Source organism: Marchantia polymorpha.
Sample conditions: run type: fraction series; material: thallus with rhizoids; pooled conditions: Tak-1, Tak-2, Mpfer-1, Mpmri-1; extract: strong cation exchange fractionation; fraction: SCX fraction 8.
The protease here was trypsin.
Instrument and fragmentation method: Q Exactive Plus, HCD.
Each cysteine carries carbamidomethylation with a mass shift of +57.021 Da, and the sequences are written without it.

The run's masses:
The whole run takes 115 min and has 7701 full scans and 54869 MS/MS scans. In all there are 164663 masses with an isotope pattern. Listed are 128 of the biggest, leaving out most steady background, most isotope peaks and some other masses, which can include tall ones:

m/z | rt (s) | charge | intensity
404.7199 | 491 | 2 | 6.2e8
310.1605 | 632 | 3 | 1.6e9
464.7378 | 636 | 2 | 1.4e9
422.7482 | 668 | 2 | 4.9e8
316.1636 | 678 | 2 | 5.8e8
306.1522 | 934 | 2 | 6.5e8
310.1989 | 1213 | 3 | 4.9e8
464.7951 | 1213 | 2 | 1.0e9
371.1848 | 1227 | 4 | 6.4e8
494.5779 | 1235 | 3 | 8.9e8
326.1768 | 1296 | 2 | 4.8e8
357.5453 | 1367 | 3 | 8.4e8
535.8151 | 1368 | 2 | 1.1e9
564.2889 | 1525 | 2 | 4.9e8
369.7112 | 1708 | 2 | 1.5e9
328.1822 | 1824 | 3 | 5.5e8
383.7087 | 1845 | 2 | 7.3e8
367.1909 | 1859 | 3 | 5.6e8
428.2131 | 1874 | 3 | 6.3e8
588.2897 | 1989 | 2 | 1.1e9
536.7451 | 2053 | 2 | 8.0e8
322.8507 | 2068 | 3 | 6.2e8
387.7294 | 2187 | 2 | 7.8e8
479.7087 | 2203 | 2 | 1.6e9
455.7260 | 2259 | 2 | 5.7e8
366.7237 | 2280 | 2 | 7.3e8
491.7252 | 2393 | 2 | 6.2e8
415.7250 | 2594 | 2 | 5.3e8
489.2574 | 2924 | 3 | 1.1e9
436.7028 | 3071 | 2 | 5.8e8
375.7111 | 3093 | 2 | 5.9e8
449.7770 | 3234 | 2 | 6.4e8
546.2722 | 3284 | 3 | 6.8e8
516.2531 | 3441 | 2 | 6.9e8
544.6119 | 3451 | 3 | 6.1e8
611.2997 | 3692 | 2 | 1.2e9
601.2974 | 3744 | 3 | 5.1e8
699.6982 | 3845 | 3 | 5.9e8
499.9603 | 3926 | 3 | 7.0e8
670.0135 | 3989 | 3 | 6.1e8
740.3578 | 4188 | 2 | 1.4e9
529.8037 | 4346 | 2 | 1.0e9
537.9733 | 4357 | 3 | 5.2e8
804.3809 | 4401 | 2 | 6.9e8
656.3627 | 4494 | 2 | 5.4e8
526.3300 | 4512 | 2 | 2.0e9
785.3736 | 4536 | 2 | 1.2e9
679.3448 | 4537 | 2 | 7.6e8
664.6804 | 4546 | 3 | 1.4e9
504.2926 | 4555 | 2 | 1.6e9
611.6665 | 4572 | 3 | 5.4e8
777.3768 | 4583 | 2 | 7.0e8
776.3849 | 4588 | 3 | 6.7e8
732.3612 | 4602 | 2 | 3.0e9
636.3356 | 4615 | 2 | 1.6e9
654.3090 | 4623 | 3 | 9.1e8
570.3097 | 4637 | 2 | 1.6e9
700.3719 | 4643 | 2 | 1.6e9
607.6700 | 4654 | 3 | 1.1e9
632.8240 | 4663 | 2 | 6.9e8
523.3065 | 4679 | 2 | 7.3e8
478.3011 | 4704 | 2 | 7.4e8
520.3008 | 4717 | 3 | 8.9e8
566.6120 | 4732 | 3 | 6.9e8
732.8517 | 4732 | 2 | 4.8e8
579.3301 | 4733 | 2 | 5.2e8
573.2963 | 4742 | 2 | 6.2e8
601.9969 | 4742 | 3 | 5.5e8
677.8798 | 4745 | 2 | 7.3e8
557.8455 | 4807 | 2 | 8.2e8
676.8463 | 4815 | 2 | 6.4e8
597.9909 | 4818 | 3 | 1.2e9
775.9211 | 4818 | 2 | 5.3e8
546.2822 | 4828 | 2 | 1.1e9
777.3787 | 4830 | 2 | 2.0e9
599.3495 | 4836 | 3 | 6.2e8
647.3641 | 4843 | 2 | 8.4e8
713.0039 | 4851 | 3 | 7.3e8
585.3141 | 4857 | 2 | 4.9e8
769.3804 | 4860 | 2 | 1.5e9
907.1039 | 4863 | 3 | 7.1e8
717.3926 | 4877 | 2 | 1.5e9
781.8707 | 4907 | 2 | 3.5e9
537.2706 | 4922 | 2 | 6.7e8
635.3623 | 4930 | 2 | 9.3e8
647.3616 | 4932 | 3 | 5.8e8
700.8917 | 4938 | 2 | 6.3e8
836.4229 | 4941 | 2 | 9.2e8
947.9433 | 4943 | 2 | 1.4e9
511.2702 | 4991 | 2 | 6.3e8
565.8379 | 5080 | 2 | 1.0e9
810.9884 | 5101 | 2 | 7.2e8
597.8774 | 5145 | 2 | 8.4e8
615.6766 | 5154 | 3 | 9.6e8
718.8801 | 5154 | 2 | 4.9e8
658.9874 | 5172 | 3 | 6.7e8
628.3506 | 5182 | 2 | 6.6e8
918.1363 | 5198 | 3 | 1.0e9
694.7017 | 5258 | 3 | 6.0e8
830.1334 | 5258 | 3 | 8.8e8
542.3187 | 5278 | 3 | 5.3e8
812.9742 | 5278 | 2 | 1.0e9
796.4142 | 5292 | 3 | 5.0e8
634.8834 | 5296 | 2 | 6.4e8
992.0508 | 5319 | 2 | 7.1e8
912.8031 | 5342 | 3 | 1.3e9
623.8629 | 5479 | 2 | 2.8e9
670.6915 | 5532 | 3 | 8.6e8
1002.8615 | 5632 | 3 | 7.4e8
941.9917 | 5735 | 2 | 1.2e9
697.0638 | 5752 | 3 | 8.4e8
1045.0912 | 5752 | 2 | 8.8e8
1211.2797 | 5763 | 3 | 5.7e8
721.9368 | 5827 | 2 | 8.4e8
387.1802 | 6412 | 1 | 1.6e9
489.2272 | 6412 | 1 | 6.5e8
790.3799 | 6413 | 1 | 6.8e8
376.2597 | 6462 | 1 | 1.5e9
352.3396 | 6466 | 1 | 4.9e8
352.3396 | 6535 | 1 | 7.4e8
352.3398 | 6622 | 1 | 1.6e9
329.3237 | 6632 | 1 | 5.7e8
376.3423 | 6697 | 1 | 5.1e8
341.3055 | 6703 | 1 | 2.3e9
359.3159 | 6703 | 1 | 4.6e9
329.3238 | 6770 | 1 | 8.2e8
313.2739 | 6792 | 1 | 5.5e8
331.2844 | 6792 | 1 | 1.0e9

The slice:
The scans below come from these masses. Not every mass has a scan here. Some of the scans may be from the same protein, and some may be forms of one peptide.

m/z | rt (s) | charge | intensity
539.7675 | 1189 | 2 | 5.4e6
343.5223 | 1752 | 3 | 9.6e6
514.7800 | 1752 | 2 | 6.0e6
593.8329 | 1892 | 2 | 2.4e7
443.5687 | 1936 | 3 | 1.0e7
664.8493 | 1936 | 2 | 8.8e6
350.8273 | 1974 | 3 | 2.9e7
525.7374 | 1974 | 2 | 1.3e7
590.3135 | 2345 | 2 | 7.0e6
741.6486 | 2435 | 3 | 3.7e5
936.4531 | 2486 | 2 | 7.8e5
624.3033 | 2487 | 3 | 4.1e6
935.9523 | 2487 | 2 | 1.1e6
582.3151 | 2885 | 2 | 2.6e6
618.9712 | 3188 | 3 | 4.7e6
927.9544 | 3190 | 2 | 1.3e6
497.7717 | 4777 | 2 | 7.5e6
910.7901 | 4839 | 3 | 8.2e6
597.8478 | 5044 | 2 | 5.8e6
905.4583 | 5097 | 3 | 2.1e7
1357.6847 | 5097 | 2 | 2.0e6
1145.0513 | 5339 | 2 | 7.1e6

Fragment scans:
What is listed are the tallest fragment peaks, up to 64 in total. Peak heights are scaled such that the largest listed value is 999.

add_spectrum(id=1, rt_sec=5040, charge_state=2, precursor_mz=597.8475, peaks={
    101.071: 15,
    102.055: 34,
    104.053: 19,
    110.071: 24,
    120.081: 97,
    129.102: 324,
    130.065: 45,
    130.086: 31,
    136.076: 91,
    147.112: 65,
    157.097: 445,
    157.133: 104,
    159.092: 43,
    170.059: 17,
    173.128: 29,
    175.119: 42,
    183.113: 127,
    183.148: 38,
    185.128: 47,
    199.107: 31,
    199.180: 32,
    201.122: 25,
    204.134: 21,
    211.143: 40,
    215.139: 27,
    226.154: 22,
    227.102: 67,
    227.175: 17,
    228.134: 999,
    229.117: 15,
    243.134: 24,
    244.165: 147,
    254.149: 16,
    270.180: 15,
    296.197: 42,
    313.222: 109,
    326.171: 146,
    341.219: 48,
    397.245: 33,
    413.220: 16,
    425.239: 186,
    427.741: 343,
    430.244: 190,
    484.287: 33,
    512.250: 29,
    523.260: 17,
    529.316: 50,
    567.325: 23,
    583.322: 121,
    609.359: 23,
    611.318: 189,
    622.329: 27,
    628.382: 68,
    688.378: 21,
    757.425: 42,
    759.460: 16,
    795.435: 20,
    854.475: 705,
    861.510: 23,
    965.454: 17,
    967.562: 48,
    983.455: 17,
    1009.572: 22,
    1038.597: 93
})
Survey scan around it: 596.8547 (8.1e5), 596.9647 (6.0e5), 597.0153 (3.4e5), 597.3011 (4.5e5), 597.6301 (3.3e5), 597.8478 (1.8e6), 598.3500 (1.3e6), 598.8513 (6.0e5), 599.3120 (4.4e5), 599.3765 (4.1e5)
Ions assigned: y1 +K (147.11), y2 +P (244.17), y3 +W (430.24), y4 +V (529.32), y5 +V (628.38), y6 +E (757.43), y7 +P (854.48), y7^2 (427.74), y8 +L (967.56), y8^2 (484.29), y9 +A (1038.60), b2 +GV (157.10), b3 +A (228.13), b4 +L (341.22), y1-NH3 (130.09), y2-H2O (226.15), y3-NH3 (413.22), a2 (129.10), a4 (313.22), internal AL-CO (157.13), internal LP-CO (183.15), internal AL (185.13), internal PE-CO (199.11), internal EV-CO (201.12), internal LP (211.14), internal PE (227.10), internal EV (229.12), internal PEV (326.17), internal PEVV (425.24), internal PEVVW (611.32), Imm-E (102.06), Imm-W (159.09)
Plausible peptides:
  GVALPEVVWPK: 0.99
Source protein: RNA helicase (Mp_7g11930, A0AAF6BYL2)

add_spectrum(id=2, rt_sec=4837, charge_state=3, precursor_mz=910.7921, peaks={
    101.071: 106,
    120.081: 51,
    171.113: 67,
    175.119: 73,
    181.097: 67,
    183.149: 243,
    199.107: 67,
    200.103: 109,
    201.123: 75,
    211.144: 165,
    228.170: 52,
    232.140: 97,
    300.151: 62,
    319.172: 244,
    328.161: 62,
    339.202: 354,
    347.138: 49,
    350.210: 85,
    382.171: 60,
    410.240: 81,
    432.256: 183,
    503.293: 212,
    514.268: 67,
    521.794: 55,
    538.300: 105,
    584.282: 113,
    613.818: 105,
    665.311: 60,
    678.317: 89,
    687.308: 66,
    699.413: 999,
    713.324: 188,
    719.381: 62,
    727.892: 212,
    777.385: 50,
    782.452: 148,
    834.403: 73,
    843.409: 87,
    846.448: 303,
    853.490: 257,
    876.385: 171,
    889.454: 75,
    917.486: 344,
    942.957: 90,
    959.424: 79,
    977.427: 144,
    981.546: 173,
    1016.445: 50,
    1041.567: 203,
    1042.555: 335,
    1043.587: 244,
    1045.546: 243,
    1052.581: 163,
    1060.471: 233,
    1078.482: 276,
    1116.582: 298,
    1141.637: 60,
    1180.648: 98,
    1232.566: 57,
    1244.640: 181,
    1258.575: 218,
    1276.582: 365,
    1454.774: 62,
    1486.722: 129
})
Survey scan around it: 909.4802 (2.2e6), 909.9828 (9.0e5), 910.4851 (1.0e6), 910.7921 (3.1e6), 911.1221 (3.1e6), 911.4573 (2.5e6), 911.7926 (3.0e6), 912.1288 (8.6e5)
Ions assigned: y1 +R (175.12), y2 +G (232.14), y3 +S (319.17), y4 +L (432.26), y5 +A (503.29), y7 +PV (699.41), y7^2 (350.21), y8 +M[+15.9949] (846.45), y9 +A (917.49), y10 +Q (1045.55), y11 +A (1116.58), y12 +Q (1244.64), y14 +PI (1454.77), y14^2 (727.89), b3 +DIA (300.15), b5 +FH (584.28), b6 +E (713.32), b7 +Y (876.39), b8 +T (977.43), b9 +T (1078.48), b11 +PT (1276.58), b13 +PI (1486.72), b15^2 +QA (843.41), b17^2 +QA (942.96), y8-CH4SO (782.45), y9-CH4SO (853.49), y10-CH4SO (981.55), y10-H2O^2 (514.27), y11-CH4SO (1052.58), y12-CH4SO (1180.65), y12-H2O^2 (613.82), y14-NH3^2 (719.38), b8-H2O (959.42), b9-H2O (1060.47), b11-H2O (1258.58), b12-H2O^2 (678.32), b15-H2O^2 (834.40), a2 (201.12), p-CH4SO^3 (889.45), internal VA (171.11), internal TP-H2O (181.10), internal PI-CO (183.15), internal TP (199.11), internal QA (200.10), internal PI (211.14), internal QAQ (328.16), internal PIQ (339.20), internal QAM[+15.9949] (347.14), internal PIQA (410.24), internal PIQAQ (538.30), Imm-Q (101.07), Imm-F (120.08)
Plausible peptides:
  DIAFHEYTTPTPIQAQAM[+15.9949]PVALSGR: 0.99
Source protein: RNA helicase (Mp_7g11930, A0AAF6BYL2)

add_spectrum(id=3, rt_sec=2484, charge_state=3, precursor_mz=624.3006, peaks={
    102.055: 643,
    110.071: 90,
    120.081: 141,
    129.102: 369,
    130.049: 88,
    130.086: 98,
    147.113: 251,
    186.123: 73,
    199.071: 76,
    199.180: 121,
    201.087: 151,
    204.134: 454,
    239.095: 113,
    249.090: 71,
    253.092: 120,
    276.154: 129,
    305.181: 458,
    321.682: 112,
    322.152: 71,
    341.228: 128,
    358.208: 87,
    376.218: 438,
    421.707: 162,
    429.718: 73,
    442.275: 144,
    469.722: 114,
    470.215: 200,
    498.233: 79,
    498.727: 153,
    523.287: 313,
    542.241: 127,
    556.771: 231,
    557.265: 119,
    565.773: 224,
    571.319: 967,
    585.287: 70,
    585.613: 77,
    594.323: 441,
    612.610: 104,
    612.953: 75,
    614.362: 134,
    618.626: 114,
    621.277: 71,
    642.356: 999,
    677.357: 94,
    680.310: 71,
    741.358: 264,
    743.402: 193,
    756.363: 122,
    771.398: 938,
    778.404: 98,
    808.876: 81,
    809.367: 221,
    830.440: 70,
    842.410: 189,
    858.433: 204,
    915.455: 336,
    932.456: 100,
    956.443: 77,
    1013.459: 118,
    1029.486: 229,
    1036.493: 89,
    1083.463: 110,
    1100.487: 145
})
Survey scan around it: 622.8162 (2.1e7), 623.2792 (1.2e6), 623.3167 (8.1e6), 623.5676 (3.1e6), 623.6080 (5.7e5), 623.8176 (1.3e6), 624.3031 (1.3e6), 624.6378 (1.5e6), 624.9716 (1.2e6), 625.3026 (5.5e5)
Ions assigned: y1 +K (147.11), y2 +G (204.13), y3 +T (305.18), y4 +A (376.22), y5 +F (523.29), y6 +A (594.32), y7 +M[+15.9949] (741.36), y8 +T (842.41), y8^2 (421.71), y9 +N (956.44), b3 +RAI (341.23), b4 +T (442.28), b5 +E (571.32), b6 +A (642.36), b6^2 (321.68), b7 +E (771.40), b8 +S (858.43), b8^2 (429.72), b9 +G (915.46), b10 +N (1029.49), b11^2 +T (565.77), y1-H2O (129.10), y1-NH3 (130.09), y2-H2O (186.12), y4-H2O (358.21), y7-CH4SO (677.36), y8-CH4SO (778.40), y9-H2O^2 (469.72), y9-NH3^2 (470.22), y10-H2O^2 (498.23), y10-NH3^2 (498.73), y11-NH3^2 (542.24), b11-H2O^2 (556.77), b11-NH3^2 (557.27), a6 (614.36), a7 (743.40), a8 (830.44), p-NH3^3 (618.63), internal EA (201.09), internal TM[+15.9949] (249.09), Imm-E (102.06), Imm-F (120.08)
Plausible peptides:
  RAITEAESGNTM[+15.9949]AFATGK: 0.90
Source protein: RNA helicase (Mp_7g11930, A0AAF6BYL2)

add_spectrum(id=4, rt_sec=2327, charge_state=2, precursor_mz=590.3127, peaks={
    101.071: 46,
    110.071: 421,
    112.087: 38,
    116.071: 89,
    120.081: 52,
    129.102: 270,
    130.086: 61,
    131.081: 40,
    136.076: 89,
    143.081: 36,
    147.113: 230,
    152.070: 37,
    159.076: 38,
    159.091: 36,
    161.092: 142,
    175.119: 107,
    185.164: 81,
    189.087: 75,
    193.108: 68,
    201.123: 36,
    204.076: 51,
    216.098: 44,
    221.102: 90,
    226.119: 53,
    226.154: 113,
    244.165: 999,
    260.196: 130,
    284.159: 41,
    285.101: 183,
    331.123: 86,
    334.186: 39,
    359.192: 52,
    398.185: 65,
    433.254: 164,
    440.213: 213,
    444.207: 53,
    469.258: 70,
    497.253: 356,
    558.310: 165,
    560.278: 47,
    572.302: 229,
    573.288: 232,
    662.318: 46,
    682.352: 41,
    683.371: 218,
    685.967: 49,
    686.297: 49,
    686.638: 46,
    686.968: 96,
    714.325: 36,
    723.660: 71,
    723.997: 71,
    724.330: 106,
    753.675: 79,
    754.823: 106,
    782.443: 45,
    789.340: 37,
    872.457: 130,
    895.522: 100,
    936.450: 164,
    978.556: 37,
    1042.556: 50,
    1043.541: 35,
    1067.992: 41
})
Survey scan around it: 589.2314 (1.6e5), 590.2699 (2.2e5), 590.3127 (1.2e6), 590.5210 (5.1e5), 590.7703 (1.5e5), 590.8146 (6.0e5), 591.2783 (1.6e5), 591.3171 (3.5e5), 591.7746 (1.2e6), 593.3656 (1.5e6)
Ions assigned: y1 +K (147.11), y2 +P (244.17), y3 +D (359.19), y6 +PQV (683.37), y7 +V (782.44), y8 +L (895.52), y9 +M[+15.9949] (1042.56), b2 +HM[+15.9949] (285.10), b3 +L (398.19), b4 +V (497.25), b8 (936.45), y1-H2O (129.10), y1-NH3 (130.09), y2-H2O (226.15), y9-CH4SO (978.56), b2-CH4SO (221.10), b3-CH4SO (334.19), b4-CH4SO (433.25), b8-CH4SO (872.46), a4 (469.26), p-CH4SO^2 (558.31), internal PQ (226.12), internal PQVD (440.21), Imm-Q (101.07), Imm-H (110.07)
Plausible peptides:
  HM[+15.9949]LVPQVDPK: 0.99
Source protein: RNA helicase (Mp_7g11930, A0AAF6BYL2)

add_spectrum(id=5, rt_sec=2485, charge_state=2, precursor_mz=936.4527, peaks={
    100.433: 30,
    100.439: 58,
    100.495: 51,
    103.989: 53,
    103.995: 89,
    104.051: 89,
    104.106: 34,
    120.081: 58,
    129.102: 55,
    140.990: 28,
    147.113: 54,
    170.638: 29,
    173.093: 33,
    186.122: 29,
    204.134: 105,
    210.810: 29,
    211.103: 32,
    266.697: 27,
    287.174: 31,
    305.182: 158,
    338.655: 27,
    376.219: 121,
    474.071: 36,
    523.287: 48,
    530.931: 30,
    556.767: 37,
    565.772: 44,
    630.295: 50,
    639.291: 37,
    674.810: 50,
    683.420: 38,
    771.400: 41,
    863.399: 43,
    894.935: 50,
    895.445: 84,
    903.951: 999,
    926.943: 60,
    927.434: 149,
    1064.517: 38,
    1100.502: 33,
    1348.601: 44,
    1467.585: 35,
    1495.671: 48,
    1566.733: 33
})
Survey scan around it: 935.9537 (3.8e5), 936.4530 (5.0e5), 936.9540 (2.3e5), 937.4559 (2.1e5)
Ions assigned: y1 +K (147.11), y2 +G (204.13), y3 +T (305.18), y4 +A (376.22), y5 +F (523.29), y11 (1100.50), b7 (771.40), b11^2 (565.77), b12^2 +M[+15.9949] (639.29), b13 +A (1348.60), b13^2 (674.81), b14 +F (1495.67), y1-H2O (129.10), y2-H2O (186.12), y3-H2O (287.17), b11-H2O^2 (556.77), p-CH4SO^2 (903.95), p-H2O^2 (926.94), p-NH3^2 (927.43), Imm-M (104.05), Imm-F (120.08)
Plausible peptides:
  RAITEAESGNTM[+15.9949]AFATGK via the M+1 peak: 0.90
Source protein: RNA helicase (Mp_7g11930, A0AAF6BYL2)

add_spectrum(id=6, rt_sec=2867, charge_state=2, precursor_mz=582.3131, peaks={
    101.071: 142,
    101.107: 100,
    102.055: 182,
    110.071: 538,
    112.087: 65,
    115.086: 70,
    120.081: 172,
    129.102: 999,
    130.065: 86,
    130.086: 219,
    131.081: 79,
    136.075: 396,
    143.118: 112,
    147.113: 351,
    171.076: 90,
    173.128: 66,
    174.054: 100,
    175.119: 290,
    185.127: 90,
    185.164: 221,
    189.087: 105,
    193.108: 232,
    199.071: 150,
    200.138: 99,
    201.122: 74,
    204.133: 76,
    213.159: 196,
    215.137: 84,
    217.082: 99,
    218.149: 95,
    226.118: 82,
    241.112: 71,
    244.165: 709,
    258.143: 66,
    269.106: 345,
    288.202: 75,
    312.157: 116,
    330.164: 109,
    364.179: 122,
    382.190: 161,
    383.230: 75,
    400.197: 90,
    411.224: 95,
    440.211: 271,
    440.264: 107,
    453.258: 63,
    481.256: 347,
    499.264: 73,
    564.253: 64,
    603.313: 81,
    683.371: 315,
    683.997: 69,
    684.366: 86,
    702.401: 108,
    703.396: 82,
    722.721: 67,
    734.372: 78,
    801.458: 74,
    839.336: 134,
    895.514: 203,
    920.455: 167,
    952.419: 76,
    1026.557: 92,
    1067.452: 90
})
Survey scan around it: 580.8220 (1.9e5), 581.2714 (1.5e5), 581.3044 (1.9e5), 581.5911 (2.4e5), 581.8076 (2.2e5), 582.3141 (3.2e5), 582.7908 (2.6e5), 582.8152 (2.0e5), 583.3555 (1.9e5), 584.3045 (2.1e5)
Against scan 4, the neutral mass is about 16.00 Da lighter. Shared peaks include scan 4's y1, y2, y6 and y8. Shifted by that mass: scan 4's b2 to 269.11, b3 to 382.19, b4 to 481.26, b8 to 920.46, y9 to 1026.56.
Ions assigned: y1 +K (147.11), y2 +P (244.17), y6 (683.37), y8 +LV (895.51), y9 +M (1026.56), b2 +HM (269.11), b3 +L (382.19), b4 +V (481.26), b8 (920.46), y1-H2O (129.10), y1-NH3 (130.09), b3-H2O (364.18), a2 (241.11), internal VDP (312.16), internal PQVD (440.21), Imm-Q (101.07), Imm-K (101.11), Imm-H (110.07)
Plausible peptides:
  HMLVPQVDPK: 0.98
Source protein: RNA helicase (Mp_7g11930, A0AAF6BYL2)

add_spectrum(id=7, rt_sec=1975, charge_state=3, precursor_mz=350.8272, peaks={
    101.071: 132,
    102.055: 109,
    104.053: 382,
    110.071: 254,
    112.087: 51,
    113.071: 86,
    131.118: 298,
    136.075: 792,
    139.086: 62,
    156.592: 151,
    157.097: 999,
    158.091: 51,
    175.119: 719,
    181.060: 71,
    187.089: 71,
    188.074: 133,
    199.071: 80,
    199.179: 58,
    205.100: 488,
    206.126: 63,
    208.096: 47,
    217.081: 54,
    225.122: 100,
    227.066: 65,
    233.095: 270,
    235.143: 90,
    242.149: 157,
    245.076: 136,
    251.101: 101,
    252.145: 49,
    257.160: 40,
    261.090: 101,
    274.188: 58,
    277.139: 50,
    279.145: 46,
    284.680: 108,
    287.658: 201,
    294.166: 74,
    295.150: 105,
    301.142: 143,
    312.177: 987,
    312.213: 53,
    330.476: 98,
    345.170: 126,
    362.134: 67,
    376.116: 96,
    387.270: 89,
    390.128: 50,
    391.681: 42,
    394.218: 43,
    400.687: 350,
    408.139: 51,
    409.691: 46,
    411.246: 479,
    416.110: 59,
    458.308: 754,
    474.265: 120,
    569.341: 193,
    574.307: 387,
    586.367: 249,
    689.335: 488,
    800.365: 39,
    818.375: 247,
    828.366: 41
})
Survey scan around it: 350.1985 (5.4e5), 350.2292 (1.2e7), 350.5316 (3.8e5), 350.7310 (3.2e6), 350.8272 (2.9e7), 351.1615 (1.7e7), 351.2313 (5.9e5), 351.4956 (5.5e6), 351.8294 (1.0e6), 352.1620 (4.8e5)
Ions assigned: y1 +R (175.12), y2 +H (312.18), y2^2 (156.59), y3 +V (411.25), y3^2 (206.13), y4 +Y (574.31), y4^2 (287.66), y5 +D (689.34), y5^2 (345.17), y6 +E (818.38), y6^2 (409.69), b2 +TM (233.10), b3 +E (362.13), y1-NH3 (158.09), y2-H2O (294.17), y2-NH3 (295.15), y3-NH3 (394.22), y4-NH3^2 (279.15), y6-H2O (800.37), y6-H2O^2 (400.69), a2 (205.10), internal ED-CO (217.08), internal ED-H2O (227.07), internal ED (245.08), internal ME (261.09), internal MED (376.12), internal EDY-H2O (390.13), internal EDY (408.14), Imm-E (102.06), Imm-M (104.05), Imm-H (110.07), Imm-R-NH3 (112.09), Imm-Y (136.08)
Plausible peptides:
  TMEDYVHR: 0.99
Source protein: RNA helicase (Mp_7g11930, A0AAF6BYL2)

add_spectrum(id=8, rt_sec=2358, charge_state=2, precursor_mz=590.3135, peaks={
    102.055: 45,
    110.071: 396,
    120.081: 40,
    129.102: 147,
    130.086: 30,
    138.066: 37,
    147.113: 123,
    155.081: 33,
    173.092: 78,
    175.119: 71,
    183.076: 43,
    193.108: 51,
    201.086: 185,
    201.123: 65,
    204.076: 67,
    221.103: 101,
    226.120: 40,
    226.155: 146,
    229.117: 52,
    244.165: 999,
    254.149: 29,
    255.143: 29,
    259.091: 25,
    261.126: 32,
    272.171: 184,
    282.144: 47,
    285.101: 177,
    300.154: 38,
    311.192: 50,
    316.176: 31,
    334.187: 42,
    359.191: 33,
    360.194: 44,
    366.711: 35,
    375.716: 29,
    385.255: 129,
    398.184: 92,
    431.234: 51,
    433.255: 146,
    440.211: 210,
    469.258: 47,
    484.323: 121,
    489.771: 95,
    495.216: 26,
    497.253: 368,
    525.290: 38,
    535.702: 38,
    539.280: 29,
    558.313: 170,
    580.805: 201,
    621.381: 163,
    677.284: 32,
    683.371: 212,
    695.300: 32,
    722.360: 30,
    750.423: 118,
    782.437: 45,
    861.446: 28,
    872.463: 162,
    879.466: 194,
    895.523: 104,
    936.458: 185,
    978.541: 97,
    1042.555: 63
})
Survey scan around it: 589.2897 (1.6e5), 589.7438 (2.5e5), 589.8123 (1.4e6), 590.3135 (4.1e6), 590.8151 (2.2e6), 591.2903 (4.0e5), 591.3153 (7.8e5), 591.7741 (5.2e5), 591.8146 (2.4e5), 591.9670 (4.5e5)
The same precursor as scan 4. The peaks in common include that scan's b8, y1, y2, y3, y6, y7, y8 and y9.
Ions assigned: y1 +K (147.11), y2 +P (244.17), y3 +D (359.19), y6 +PQV (683.37), y7 +V (782.44), y8 +L (895.52), y9 +M[+15.9949] (1042.56), b2 +HM[+15.9949] (285.10), b3 +L (398.18), b4 +V (497.25), b6 +PQ (722.36), b8 +VD (936.46), y1-H2O (129.10), y1-NH3 (130.09), y2-H2O (226.16), b2-CH4SO (221.10), b3-CH4SO (334.19), b4-CH4SO (433.26), b8-CH4SO (872.46), a4 (469.26), p-CH4SO^2 (558.31), internal PQ (226.12), internal M[+15.9949]L (261.13), internal M[+15.9949]LV (360.19), internal PQVD (440.21), Imm-H (110.07)
Plausible peptides:
  HM[+15.9949]LVPQVDPK: 0.99
Source protein: RNA helicase (Mp_7g11930, A0AAF6BYL2)
Likely interfering peptide: EAVEEHVLPR, 2+, precursor 589.81. Ions: y1 (175.12), b2 (201.09), y2 (272.17), b3 (300.15), y3 (385.26), y4 (484.32), y5 (621.38), b6 (695.30), y6 (750.42), y7 (879.47), y8 (978.54)

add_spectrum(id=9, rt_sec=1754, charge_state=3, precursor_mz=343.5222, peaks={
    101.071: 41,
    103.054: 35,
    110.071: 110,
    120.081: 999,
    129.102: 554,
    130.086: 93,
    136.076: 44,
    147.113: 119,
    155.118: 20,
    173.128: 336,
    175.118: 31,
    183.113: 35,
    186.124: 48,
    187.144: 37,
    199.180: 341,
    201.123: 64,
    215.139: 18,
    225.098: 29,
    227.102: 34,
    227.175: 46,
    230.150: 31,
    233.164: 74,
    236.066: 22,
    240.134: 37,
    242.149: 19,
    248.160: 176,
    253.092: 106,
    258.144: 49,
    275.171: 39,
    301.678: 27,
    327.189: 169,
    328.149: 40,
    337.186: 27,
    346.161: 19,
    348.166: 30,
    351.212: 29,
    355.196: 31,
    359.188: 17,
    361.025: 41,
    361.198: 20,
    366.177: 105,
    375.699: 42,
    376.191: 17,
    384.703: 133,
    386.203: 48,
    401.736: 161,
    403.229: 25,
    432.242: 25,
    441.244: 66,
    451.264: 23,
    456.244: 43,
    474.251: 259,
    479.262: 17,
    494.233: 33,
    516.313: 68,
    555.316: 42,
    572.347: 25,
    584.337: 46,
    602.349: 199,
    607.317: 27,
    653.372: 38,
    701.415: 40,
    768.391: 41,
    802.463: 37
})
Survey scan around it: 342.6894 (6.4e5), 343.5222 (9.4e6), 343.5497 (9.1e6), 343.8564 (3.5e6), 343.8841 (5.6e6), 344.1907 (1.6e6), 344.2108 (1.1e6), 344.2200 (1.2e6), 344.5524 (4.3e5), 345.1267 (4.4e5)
Ions assigned: y1 +K (147.11), y2 +Q (275.17), y3 +Q (403.23), y4 +L (516.31), y5 +H (653.37), y5^2 (327.19), y6 +D (768.39), y6^2 (384.70), y7^2 +I (441.24), y1-H2O (129.10), y1-NH3 (130.09), y2-NH3 (258.14), y3-NH3 (386.20), y6-H2O^2 (375.70), y7-H2O^2 (432.24), a2 (233.16), internal IDH (366.18), internal IDHL (479.26), internal DHLQ (494.23), Imm-Q (101.07), Imm-H (110.07), Imm-F (120.08)
Plausible peptides:
  FIDHLQQK: 0.99
Source protein: RNA helicase (Mp_7g11930, A0AAF6BYL2)
Likely interfering peptide: LITVKPETK, 3+, precursor 343.55. Ions: b2 (227.18), y2 (248.16), y4 (474.25), y5 (602.35), y6 (701.42), y7 (802.46)

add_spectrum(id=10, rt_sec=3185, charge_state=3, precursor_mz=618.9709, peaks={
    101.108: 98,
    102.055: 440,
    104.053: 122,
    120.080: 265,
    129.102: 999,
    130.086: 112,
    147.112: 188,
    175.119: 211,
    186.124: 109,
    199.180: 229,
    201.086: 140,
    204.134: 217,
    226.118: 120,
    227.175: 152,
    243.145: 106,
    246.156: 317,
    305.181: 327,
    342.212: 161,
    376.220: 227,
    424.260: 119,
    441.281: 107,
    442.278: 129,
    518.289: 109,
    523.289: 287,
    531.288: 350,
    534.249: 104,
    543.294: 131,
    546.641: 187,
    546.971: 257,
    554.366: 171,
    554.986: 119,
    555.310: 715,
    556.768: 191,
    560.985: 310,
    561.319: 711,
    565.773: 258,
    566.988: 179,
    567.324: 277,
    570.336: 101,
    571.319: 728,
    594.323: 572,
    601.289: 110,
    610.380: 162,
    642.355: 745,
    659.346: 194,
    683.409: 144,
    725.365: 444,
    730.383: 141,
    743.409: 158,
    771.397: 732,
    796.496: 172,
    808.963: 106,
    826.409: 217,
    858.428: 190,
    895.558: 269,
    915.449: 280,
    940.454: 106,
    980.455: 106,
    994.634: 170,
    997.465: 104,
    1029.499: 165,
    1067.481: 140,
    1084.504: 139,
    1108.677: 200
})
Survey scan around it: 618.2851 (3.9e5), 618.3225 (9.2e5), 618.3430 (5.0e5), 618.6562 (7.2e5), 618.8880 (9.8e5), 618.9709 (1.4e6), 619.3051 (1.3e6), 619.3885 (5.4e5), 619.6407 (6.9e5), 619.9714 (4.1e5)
Compared with scan 3, this peptide measures about 15.99 Da lighter. Recurring here: scan 3's b10, b11^2, y1, y2, y3, y4, y5 and y6. Moved by the same mass: that scan's y7 to 725.37, y8 to 826.41, y9 to 940.45.
Ions assigned: y1 +K (147.11), y2 +G (204.13), y3 +T (305.18), y4 +A (376.22), y5 +F (523.29), y6 +A (594.32), y7 +M (725.37), y8 +T (826.41), y9 +N (940.45), y10 +G (997.47), y11 +S (1084.50), b4 (442.28), b5 +E (571.32), b6 +A (642.36), b7 +E (771.40), b8 +S (858.43), b9 +G (915.45), b10 +N (1029.50), b11^2 +T (565.77), y1-H2O (129.10), y1-NH3 (130.09), y2-H2O (186.12), y10-NH3 (980.46), y11-NH3 (1067.48), y11-NH3^2 (534.25), b4-H2O (424.26), b11-H2O^2 (556.77), internal EA (201.09), Imm-K (101.11), Imm-E (102.06), Imm-M (104.05), Imm-F (120.08)
Plausible peptides:
  RAITEAESGNTMAFATGK: 0.99
Source protein: RNA helicase (Mp_7g11930, A0AAF6BYL2)

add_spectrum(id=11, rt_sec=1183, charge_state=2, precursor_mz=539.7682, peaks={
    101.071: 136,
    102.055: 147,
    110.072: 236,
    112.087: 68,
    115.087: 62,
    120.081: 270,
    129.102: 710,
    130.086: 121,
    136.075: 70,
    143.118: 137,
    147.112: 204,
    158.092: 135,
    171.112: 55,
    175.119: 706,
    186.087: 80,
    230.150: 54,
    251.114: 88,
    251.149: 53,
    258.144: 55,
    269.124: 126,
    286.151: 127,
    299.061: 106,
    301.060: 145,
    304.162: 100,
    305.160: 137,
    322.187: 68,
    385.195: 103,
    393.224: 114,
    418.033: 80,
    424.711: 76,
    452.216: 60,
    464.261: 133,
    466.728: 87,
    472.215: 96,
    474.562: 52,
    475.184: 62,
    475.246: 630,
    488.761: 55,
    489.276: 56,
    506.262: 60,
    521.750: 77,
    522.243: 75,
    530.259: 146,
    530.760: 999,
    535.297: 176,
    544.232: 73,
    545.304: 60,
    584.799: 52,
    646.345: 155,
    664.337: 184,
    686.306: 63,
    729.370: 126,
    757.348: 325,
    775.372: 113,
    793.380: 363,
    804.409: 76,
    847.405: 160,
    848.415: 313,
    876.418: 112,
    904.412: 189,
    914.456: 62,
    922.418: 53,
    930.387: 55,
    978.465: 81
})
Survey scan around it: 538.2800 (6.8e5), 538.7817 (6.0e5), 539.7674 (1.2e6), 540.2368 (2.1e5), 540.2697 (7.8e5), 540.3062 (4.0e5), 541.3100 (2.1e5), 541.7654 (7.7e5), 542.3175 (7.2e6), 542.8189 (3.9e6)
Ions assigned: y1 +R (175.12), y2 +F (322.19), y3 +A (393.22), y4 +A (464.26), y5 +A (535.30), y6 +E (664.34), y7 +E (793.38), y8^2 +R (475.25), b2 +ER (286.15), b4 +EE (544.23), b6 +AA (686.31), b7 +A (757.35), b8 +F (904.41), y1-NH3 (158.09), y2-NH3 (305.16), y7-H2O (775.37), y8-NH3^2 (466.73), b2-NH3 (269.12), a1 (102.06), a8 (876.42), p-H2O^2 (530.76), Imm-R-NH3 (112.09), Imm-F (120.08)
Plausible peptides:
  EREEAAAFR: 0.99
Source protein: RNA helicase (Mp_7g11930, A0AAF6BYL2)

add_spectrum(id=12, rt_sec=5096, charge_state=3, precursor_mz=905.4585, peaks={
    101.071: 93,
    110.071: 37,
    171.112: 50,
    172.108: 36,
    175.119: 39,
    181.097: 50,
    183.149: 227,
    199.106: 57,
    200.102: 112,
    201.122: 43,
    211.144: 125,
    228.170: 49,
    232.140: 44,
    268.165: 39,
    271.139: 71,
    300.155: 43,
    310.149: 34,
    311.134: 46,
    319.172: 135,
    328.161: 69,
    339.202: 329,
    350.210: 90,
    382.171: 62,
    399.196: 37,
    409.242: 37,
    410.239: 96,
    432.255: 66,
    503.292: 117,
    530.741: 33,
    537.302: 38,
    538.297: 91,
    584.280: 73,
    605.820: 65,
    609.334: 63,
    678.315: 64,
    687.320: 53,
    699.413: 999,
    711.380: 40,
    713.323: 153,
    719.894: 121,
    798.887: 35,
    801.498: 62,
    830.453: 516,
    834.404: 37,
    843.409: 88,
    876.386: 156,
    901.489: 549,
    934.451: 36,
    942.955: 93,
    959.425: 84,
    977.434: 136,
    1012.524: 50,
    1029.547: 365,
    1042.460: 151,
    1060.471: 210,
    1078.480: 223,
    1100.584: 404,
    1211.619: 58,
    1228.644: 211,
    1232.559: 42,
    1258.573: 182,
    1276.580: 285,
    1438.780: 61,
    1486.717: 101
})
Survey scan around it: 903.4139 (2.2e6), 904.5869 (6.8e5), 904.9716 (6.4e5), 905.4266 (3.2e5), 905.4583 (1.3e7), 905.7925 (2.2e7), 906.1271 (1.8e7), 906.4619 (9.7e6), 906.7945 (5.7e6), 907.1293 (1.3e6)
Relative to scan 2, this peptide measures about 16.00 Da lighter. The peaks in common include that scan's b17^2, y1, y2, y3, y4, y5, y7 and y7^2. Shifted by that mass: that scan's y8 to 830.45, y9 to 901.49, y10 to 1029.55, y11 to 1100.58, y12 to 1228.64.
Ions assigned: y1 +R (175.12), y2 +G (232.14), y3 +S (319.17), y4 +L (432.26), y5 +A (503.29), y7 +PV (699.41), y7^2 (350.21), y8 +M (830.45), y9 +A (901.49), y10 +Q (1029.55), y11 +A (1100.58), y12 +Q (1228.64), y14 +PI (1438.78), y14^2 (719.89), b3 +DIA (300.16), b5 +FH (584.28), b6 +E (713.32), b7 +Y (876.39), b8 +T (977.43), b9 +T (1078.48), b11 +PT (1276.58), b12^2 +P (687.32), b13 +I (1486.72), b15^2 +QA (843.41), b17^2 +QA (942.96), y10-NH3 (1012.52), y12-NH3 (1211.62), y12-H2O^2 (605.82), y14-NH3^2 (711.38), b8-H2O (959.43), b9-H2O (1060.47), b9-H2O^2 (530.74), b11-H2O (1258.57), b12-H2O^2 (678.32), b14-H2O^2 (798.89), b15-H2O^2 (834.40), b17-NH3^2 (934.45), a2 (201.12), internal VA (171.11), internal QA-CO (172.11), internal TP-H2O (181.10), internal PI-CO (183.15), internal TP (199.11), internal QA (200.10), internal PI (211.14), internal PVA (268.17), internal AQA (271.14), internal QAQ (328.16), internal PIQ (339.20), internal QAQA (399.20), internal PTPI (409.24), internal PIQA (410.24), internal PTPIQ (537.30), internal PIQAQ (538.30), internal PIQAQA (609.33), Imm-Q (101.07), Imm-H (110.07)
Plausible peptides:
  DIAFHEYTTPTPIQAQAMPVALSGR: 0.99
Source protein: RNA helicase (Mp_7g11930, A0AAF6BYL2)

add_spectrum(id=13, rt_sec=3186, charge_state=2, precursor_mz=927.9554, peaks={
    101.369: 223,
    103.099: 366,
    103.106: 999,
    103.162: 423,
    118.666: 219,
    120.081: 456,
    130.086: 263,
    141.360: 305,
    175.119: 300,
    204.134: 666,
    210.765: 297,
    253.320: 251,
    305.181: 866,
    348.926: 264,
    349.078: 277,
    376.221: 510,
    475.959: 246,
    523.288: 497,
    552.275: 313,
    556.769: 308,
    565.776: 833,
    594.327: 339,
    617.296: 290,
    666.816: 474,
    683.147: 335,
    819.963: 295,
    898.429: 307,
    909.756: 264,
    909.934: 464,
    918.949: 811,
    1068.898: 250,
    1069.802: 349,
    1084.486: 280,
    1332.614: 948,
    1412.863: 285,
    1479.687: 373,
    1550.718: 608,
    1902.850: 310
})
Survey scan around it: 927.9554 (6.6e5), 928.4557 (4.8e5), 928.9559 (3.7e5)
The same neutral mass as scan 10, in a different charge state and at about the same time. Shared peaks include that scan's b11^2, y2, y3, y4, y5 and y6.
Ions assigned: y2 +GK (204.13), y3 +T (305.18), y4 +A (376.22), y5 +F (523.29), y6 +A (594.33), b11^2 (565.78), b13 +MA (1332.61), b13^2 (666.82), b14 +F (1479.69), b15 +A (1550.72), y1-NH3 (130.09), b9-NH3 (898.43), b11-H2O^2 (556.77), p-H2O^2 (918.95), Imm-F (120.08)
Plausible peptides:
  RAITEAESGNTMAFATGK: 0.90
Source protein: RNA helicase (Mp_7g11930, A0AAF6BYL2)

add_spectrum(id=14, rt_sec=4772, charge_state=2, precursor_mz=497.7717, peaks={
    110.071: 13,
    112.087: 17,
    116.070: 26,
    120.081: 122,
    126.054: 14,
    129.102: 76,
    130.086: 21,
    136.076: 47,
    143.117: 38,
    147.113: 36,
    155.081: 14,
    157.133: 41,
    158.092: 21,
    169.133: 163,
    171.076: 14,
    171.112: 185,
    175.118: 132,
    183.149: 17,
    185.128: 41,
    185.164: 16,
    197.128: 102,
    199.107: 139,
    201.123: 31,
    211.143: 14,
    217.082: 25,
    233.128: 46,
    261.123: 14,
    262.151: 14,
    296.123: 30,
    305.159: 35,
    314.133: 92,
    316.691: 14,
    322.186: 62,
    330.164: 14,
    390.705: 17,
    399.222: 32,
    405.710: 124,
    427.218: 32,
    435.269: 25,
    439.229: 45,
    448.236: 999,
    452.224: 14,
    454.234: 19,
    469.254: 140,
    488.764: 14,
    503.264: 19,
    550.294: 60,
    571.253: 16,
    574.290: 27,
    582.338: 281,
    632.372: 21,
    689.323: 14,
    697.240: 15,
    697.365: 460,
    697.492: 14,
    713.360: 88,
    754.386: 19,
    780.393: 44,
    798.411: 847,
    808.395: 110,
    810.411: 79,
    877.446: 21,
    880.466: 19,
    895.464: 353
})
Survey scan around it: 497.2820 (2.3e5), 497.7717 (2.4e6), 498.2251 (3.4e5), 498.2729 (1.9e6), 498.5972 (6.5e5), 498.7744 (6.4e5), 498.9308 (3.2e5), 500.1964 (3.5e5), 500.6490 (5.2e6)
Ions assigned: y1 +R (175.12), y2 +F (322.19), y3 +F (469.25), y4 +L (582.34), y5 +D (697.37), y6 +T (798.41), y7 +P (895.46), y7^2 (448.24), b2 +VP (197.13), y1-NH3 (158.09), y2-NH3 (305.16), y3-NH3 (452.22), y6-H2O^2 (390.71), y7-H2O (877.45), y7-H2O^2 (439.23), a2 (169.13), p-H2O^2 (488.76), internal PT-CO (171.11), internal PT (199.11), internal TD (217.08), internal PTD-H2O (296.12), internal PTD (314.13), internal TDL (330.16), internal PTDL (427.22), Imm-R-NH3 (112.09), Imm-F (120.08)
Plausible peptides:
  VPTDLFFR: 0.99
Source protein: Ubiquinol oxidase (AXG93_2550s1220, A0A176VLI5)

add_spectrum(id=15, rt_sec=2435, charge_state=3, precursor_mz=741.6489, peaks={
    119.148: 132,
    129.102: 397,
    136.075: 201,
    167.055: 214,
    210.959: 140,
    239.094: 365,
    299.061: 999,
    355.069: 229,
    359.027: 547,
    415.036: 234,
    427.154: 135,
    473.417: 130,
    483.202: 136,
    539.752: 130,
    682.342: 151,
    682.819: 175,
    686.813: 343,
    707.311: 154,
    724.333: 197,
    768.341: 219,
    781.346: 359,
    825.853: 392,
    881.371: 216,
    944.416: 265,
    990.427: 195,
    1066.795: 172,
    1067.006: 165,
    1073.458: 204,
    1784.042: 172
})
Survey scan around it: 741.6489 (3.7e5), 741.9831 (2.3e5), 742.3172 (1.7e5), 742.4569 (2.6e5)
Ions assigned: y7 (724.33), y8 +G (781.35), y9 +Y (944.42), y10 +E (1073.46), y14^2 (686.81), y15^2 +Y (768.34), y16^2 +D (825.85), y20^2 (990.43), y7-NH3 (707.31), y17-NH3^2 (881.37), b5-H2O (427.15), Imm-Y (136.08)
Plausible peptides:
  ENGGSQDYGGGKEYGGSFGSNR: 0.90
Source protein: RNA helicase (Mp_7g11930, A0AAF6BYL2)

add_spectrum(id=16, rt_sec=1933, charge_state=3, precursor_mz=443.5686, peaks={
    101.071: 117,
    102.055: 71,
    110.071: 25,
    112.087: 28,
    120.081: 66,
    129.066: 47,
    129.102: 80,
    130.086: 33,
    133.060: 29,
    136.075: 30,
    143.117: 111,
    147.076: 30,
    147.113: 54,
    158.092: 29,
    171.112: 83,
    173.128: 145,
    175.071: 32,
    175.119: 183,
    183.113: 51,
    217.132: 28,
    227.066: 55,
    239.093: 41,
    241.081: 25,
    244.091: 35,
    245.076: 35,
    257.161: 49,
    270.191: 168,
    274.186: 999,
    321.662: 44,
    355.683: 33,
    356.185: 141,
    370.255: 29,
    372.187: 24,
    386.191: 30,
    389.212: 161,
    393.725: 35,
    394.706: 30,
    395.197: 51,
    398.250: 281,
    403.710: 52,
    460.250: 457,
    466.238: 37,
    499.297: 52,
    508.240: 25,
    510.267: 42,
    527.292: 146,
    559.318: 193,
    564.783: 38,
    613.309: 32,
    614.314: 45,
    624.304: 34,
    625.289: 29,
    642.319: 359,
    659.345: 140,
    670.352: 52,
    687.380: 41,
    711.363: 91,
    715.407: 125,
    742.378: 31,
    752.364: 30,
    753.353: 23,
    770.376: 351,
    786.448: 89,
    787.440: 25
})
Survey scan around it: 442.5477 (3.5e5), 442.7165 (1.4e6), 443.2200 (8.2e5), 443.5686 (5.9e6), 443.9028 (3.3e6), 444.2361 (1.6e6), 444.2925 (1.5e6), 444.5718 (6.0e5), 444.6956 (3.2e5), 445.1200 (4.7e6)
Ions assigned: y1 +R (175.12), y2 +V (274.19), y3 +D (389.21), y4 +A (460.25), y5 +V (559.32), y6 +Q (687.38), b2 +RL (270.19), b3 +Q (398.25), b4 +E (527.29), b5 +D (642.32), b5^2 (321.66), b6 +Q (770.38), y1-NH3 (158.09), y2-NH3 (257.16), y3-NH3 (372.19), y6-NH3 (670.35), b4-NH3 (510.27), b5-H2O (624.30), b5-NH3 (625.29), b6-H2O (752.36), b6-NH3 (753.35), a3 (370.26), a4 (499.30), a6 (742.38), internal VA-CO (143.12), internal VA (171.11), internal ED-H2O (227.07), internal DQ (244.09), internal ED (245.08), Imm-Q (101.07), Imm-E (102.06), Imm-R-NH3 (112.09)
Plausible peptides:
  RLQEDQVADVR: 0.99
Source protein: RNA helicase (Mp_7g11930, A0AAF6BYL2)

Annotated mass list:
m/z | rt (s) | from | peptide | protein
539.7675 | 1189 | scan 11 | EREEAAAFR | RNA helicase (A0AAF6BYL2)
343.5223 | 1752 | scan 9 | FIDHLQQK | RNA helicase (A0AAF6BYL2)
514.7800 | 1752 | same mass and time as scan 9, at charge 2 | FIDHLQQK | RNA helicase (A0AAF6BYL2)
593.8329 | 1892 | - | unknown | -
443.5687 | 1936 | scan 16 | RLQEDQVADVR | RNA helicase (A0AAF6BYL2)
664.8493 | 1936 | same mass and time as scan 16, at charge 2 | RLQEDQVADVR | RNA helicase (A0AAF6BYL2)
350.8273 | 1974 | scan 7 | TMEDYVHR | RNA helicase (A0AAF6BYL2)
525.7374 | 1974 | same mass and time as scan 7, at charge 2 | TMEDYVHR | RNA helicase (A0AAF6BYL2)
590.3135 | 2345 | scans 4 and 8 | HM[+15.9949]LVPQVDPK | RNA helicase (A0AAF6BYL2)
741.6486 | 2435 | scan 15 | ENGGSQDYGGGKEYGGSFGSNR | RNA helicase (A0AAF6BYL2)
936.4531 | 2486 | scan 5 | RAITEAESGNTM[+15.9949]AFATGK via the M+1 peak | RNA helicase (A0AAF6BYL2)
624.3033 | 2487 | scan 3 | RAITEAESGNTM[+15.9949]AFATGK | RNA helicase (A0AAF6BYL2)
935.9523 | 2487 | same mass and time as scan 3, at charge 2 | RAITEAESGNTM[+15.9949]AFATGK | RNA helicase (A0AAF6BYL2)
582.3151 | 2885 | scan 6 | HMLVPQVDPK | RNA helicase (A0AAF6BYL2)
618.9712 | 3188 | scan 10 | RAITEAESGNTMAFATGK | RNA helicase (A0AAF6BYL2)
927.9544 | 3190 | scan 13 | RAITEAESGNTMAFATGK | RNA helicase (A0AAF6BYL2)
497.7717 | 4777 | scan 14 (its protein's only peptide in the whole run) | VPTDLFFR | Ubiquinol oxidase (A0A176VLI5) (rests on one peptide)
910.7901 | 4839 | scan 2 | DIAFHEYTTPTPIQAQAM[+15.9949]PVALSGR | RNA helicase (A0AAF6BYL2)
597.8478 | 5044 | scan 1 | GVALPEVVWPK | RNA helicase (A0AAF6BYL2)
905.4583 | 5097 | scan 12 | DIAFHEYTTPTPIQAQAMPVALSGR | RNA helicase (A0AAF6BYL2)
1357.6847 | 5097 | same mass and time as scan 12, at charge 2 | DIAFHEYTTPTPIQAQAMPVALSGR | RNA helicase (A0AAF6BYL2)
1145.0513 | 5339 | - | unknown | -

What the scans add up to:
- Scans 1, 2, 3, 4, 5, 6, 7, 8, 9, 10, 11, 12, 13, 15 and 16: 9 peptides of RNA helicase (Mp_7g11930, A0AAF6BYL2). These scans cover residues 27-48, 74-84, 93-103, 138-162, 259-266, 457-464, 494-511, 517-525 and 550-559 of its 571 residues.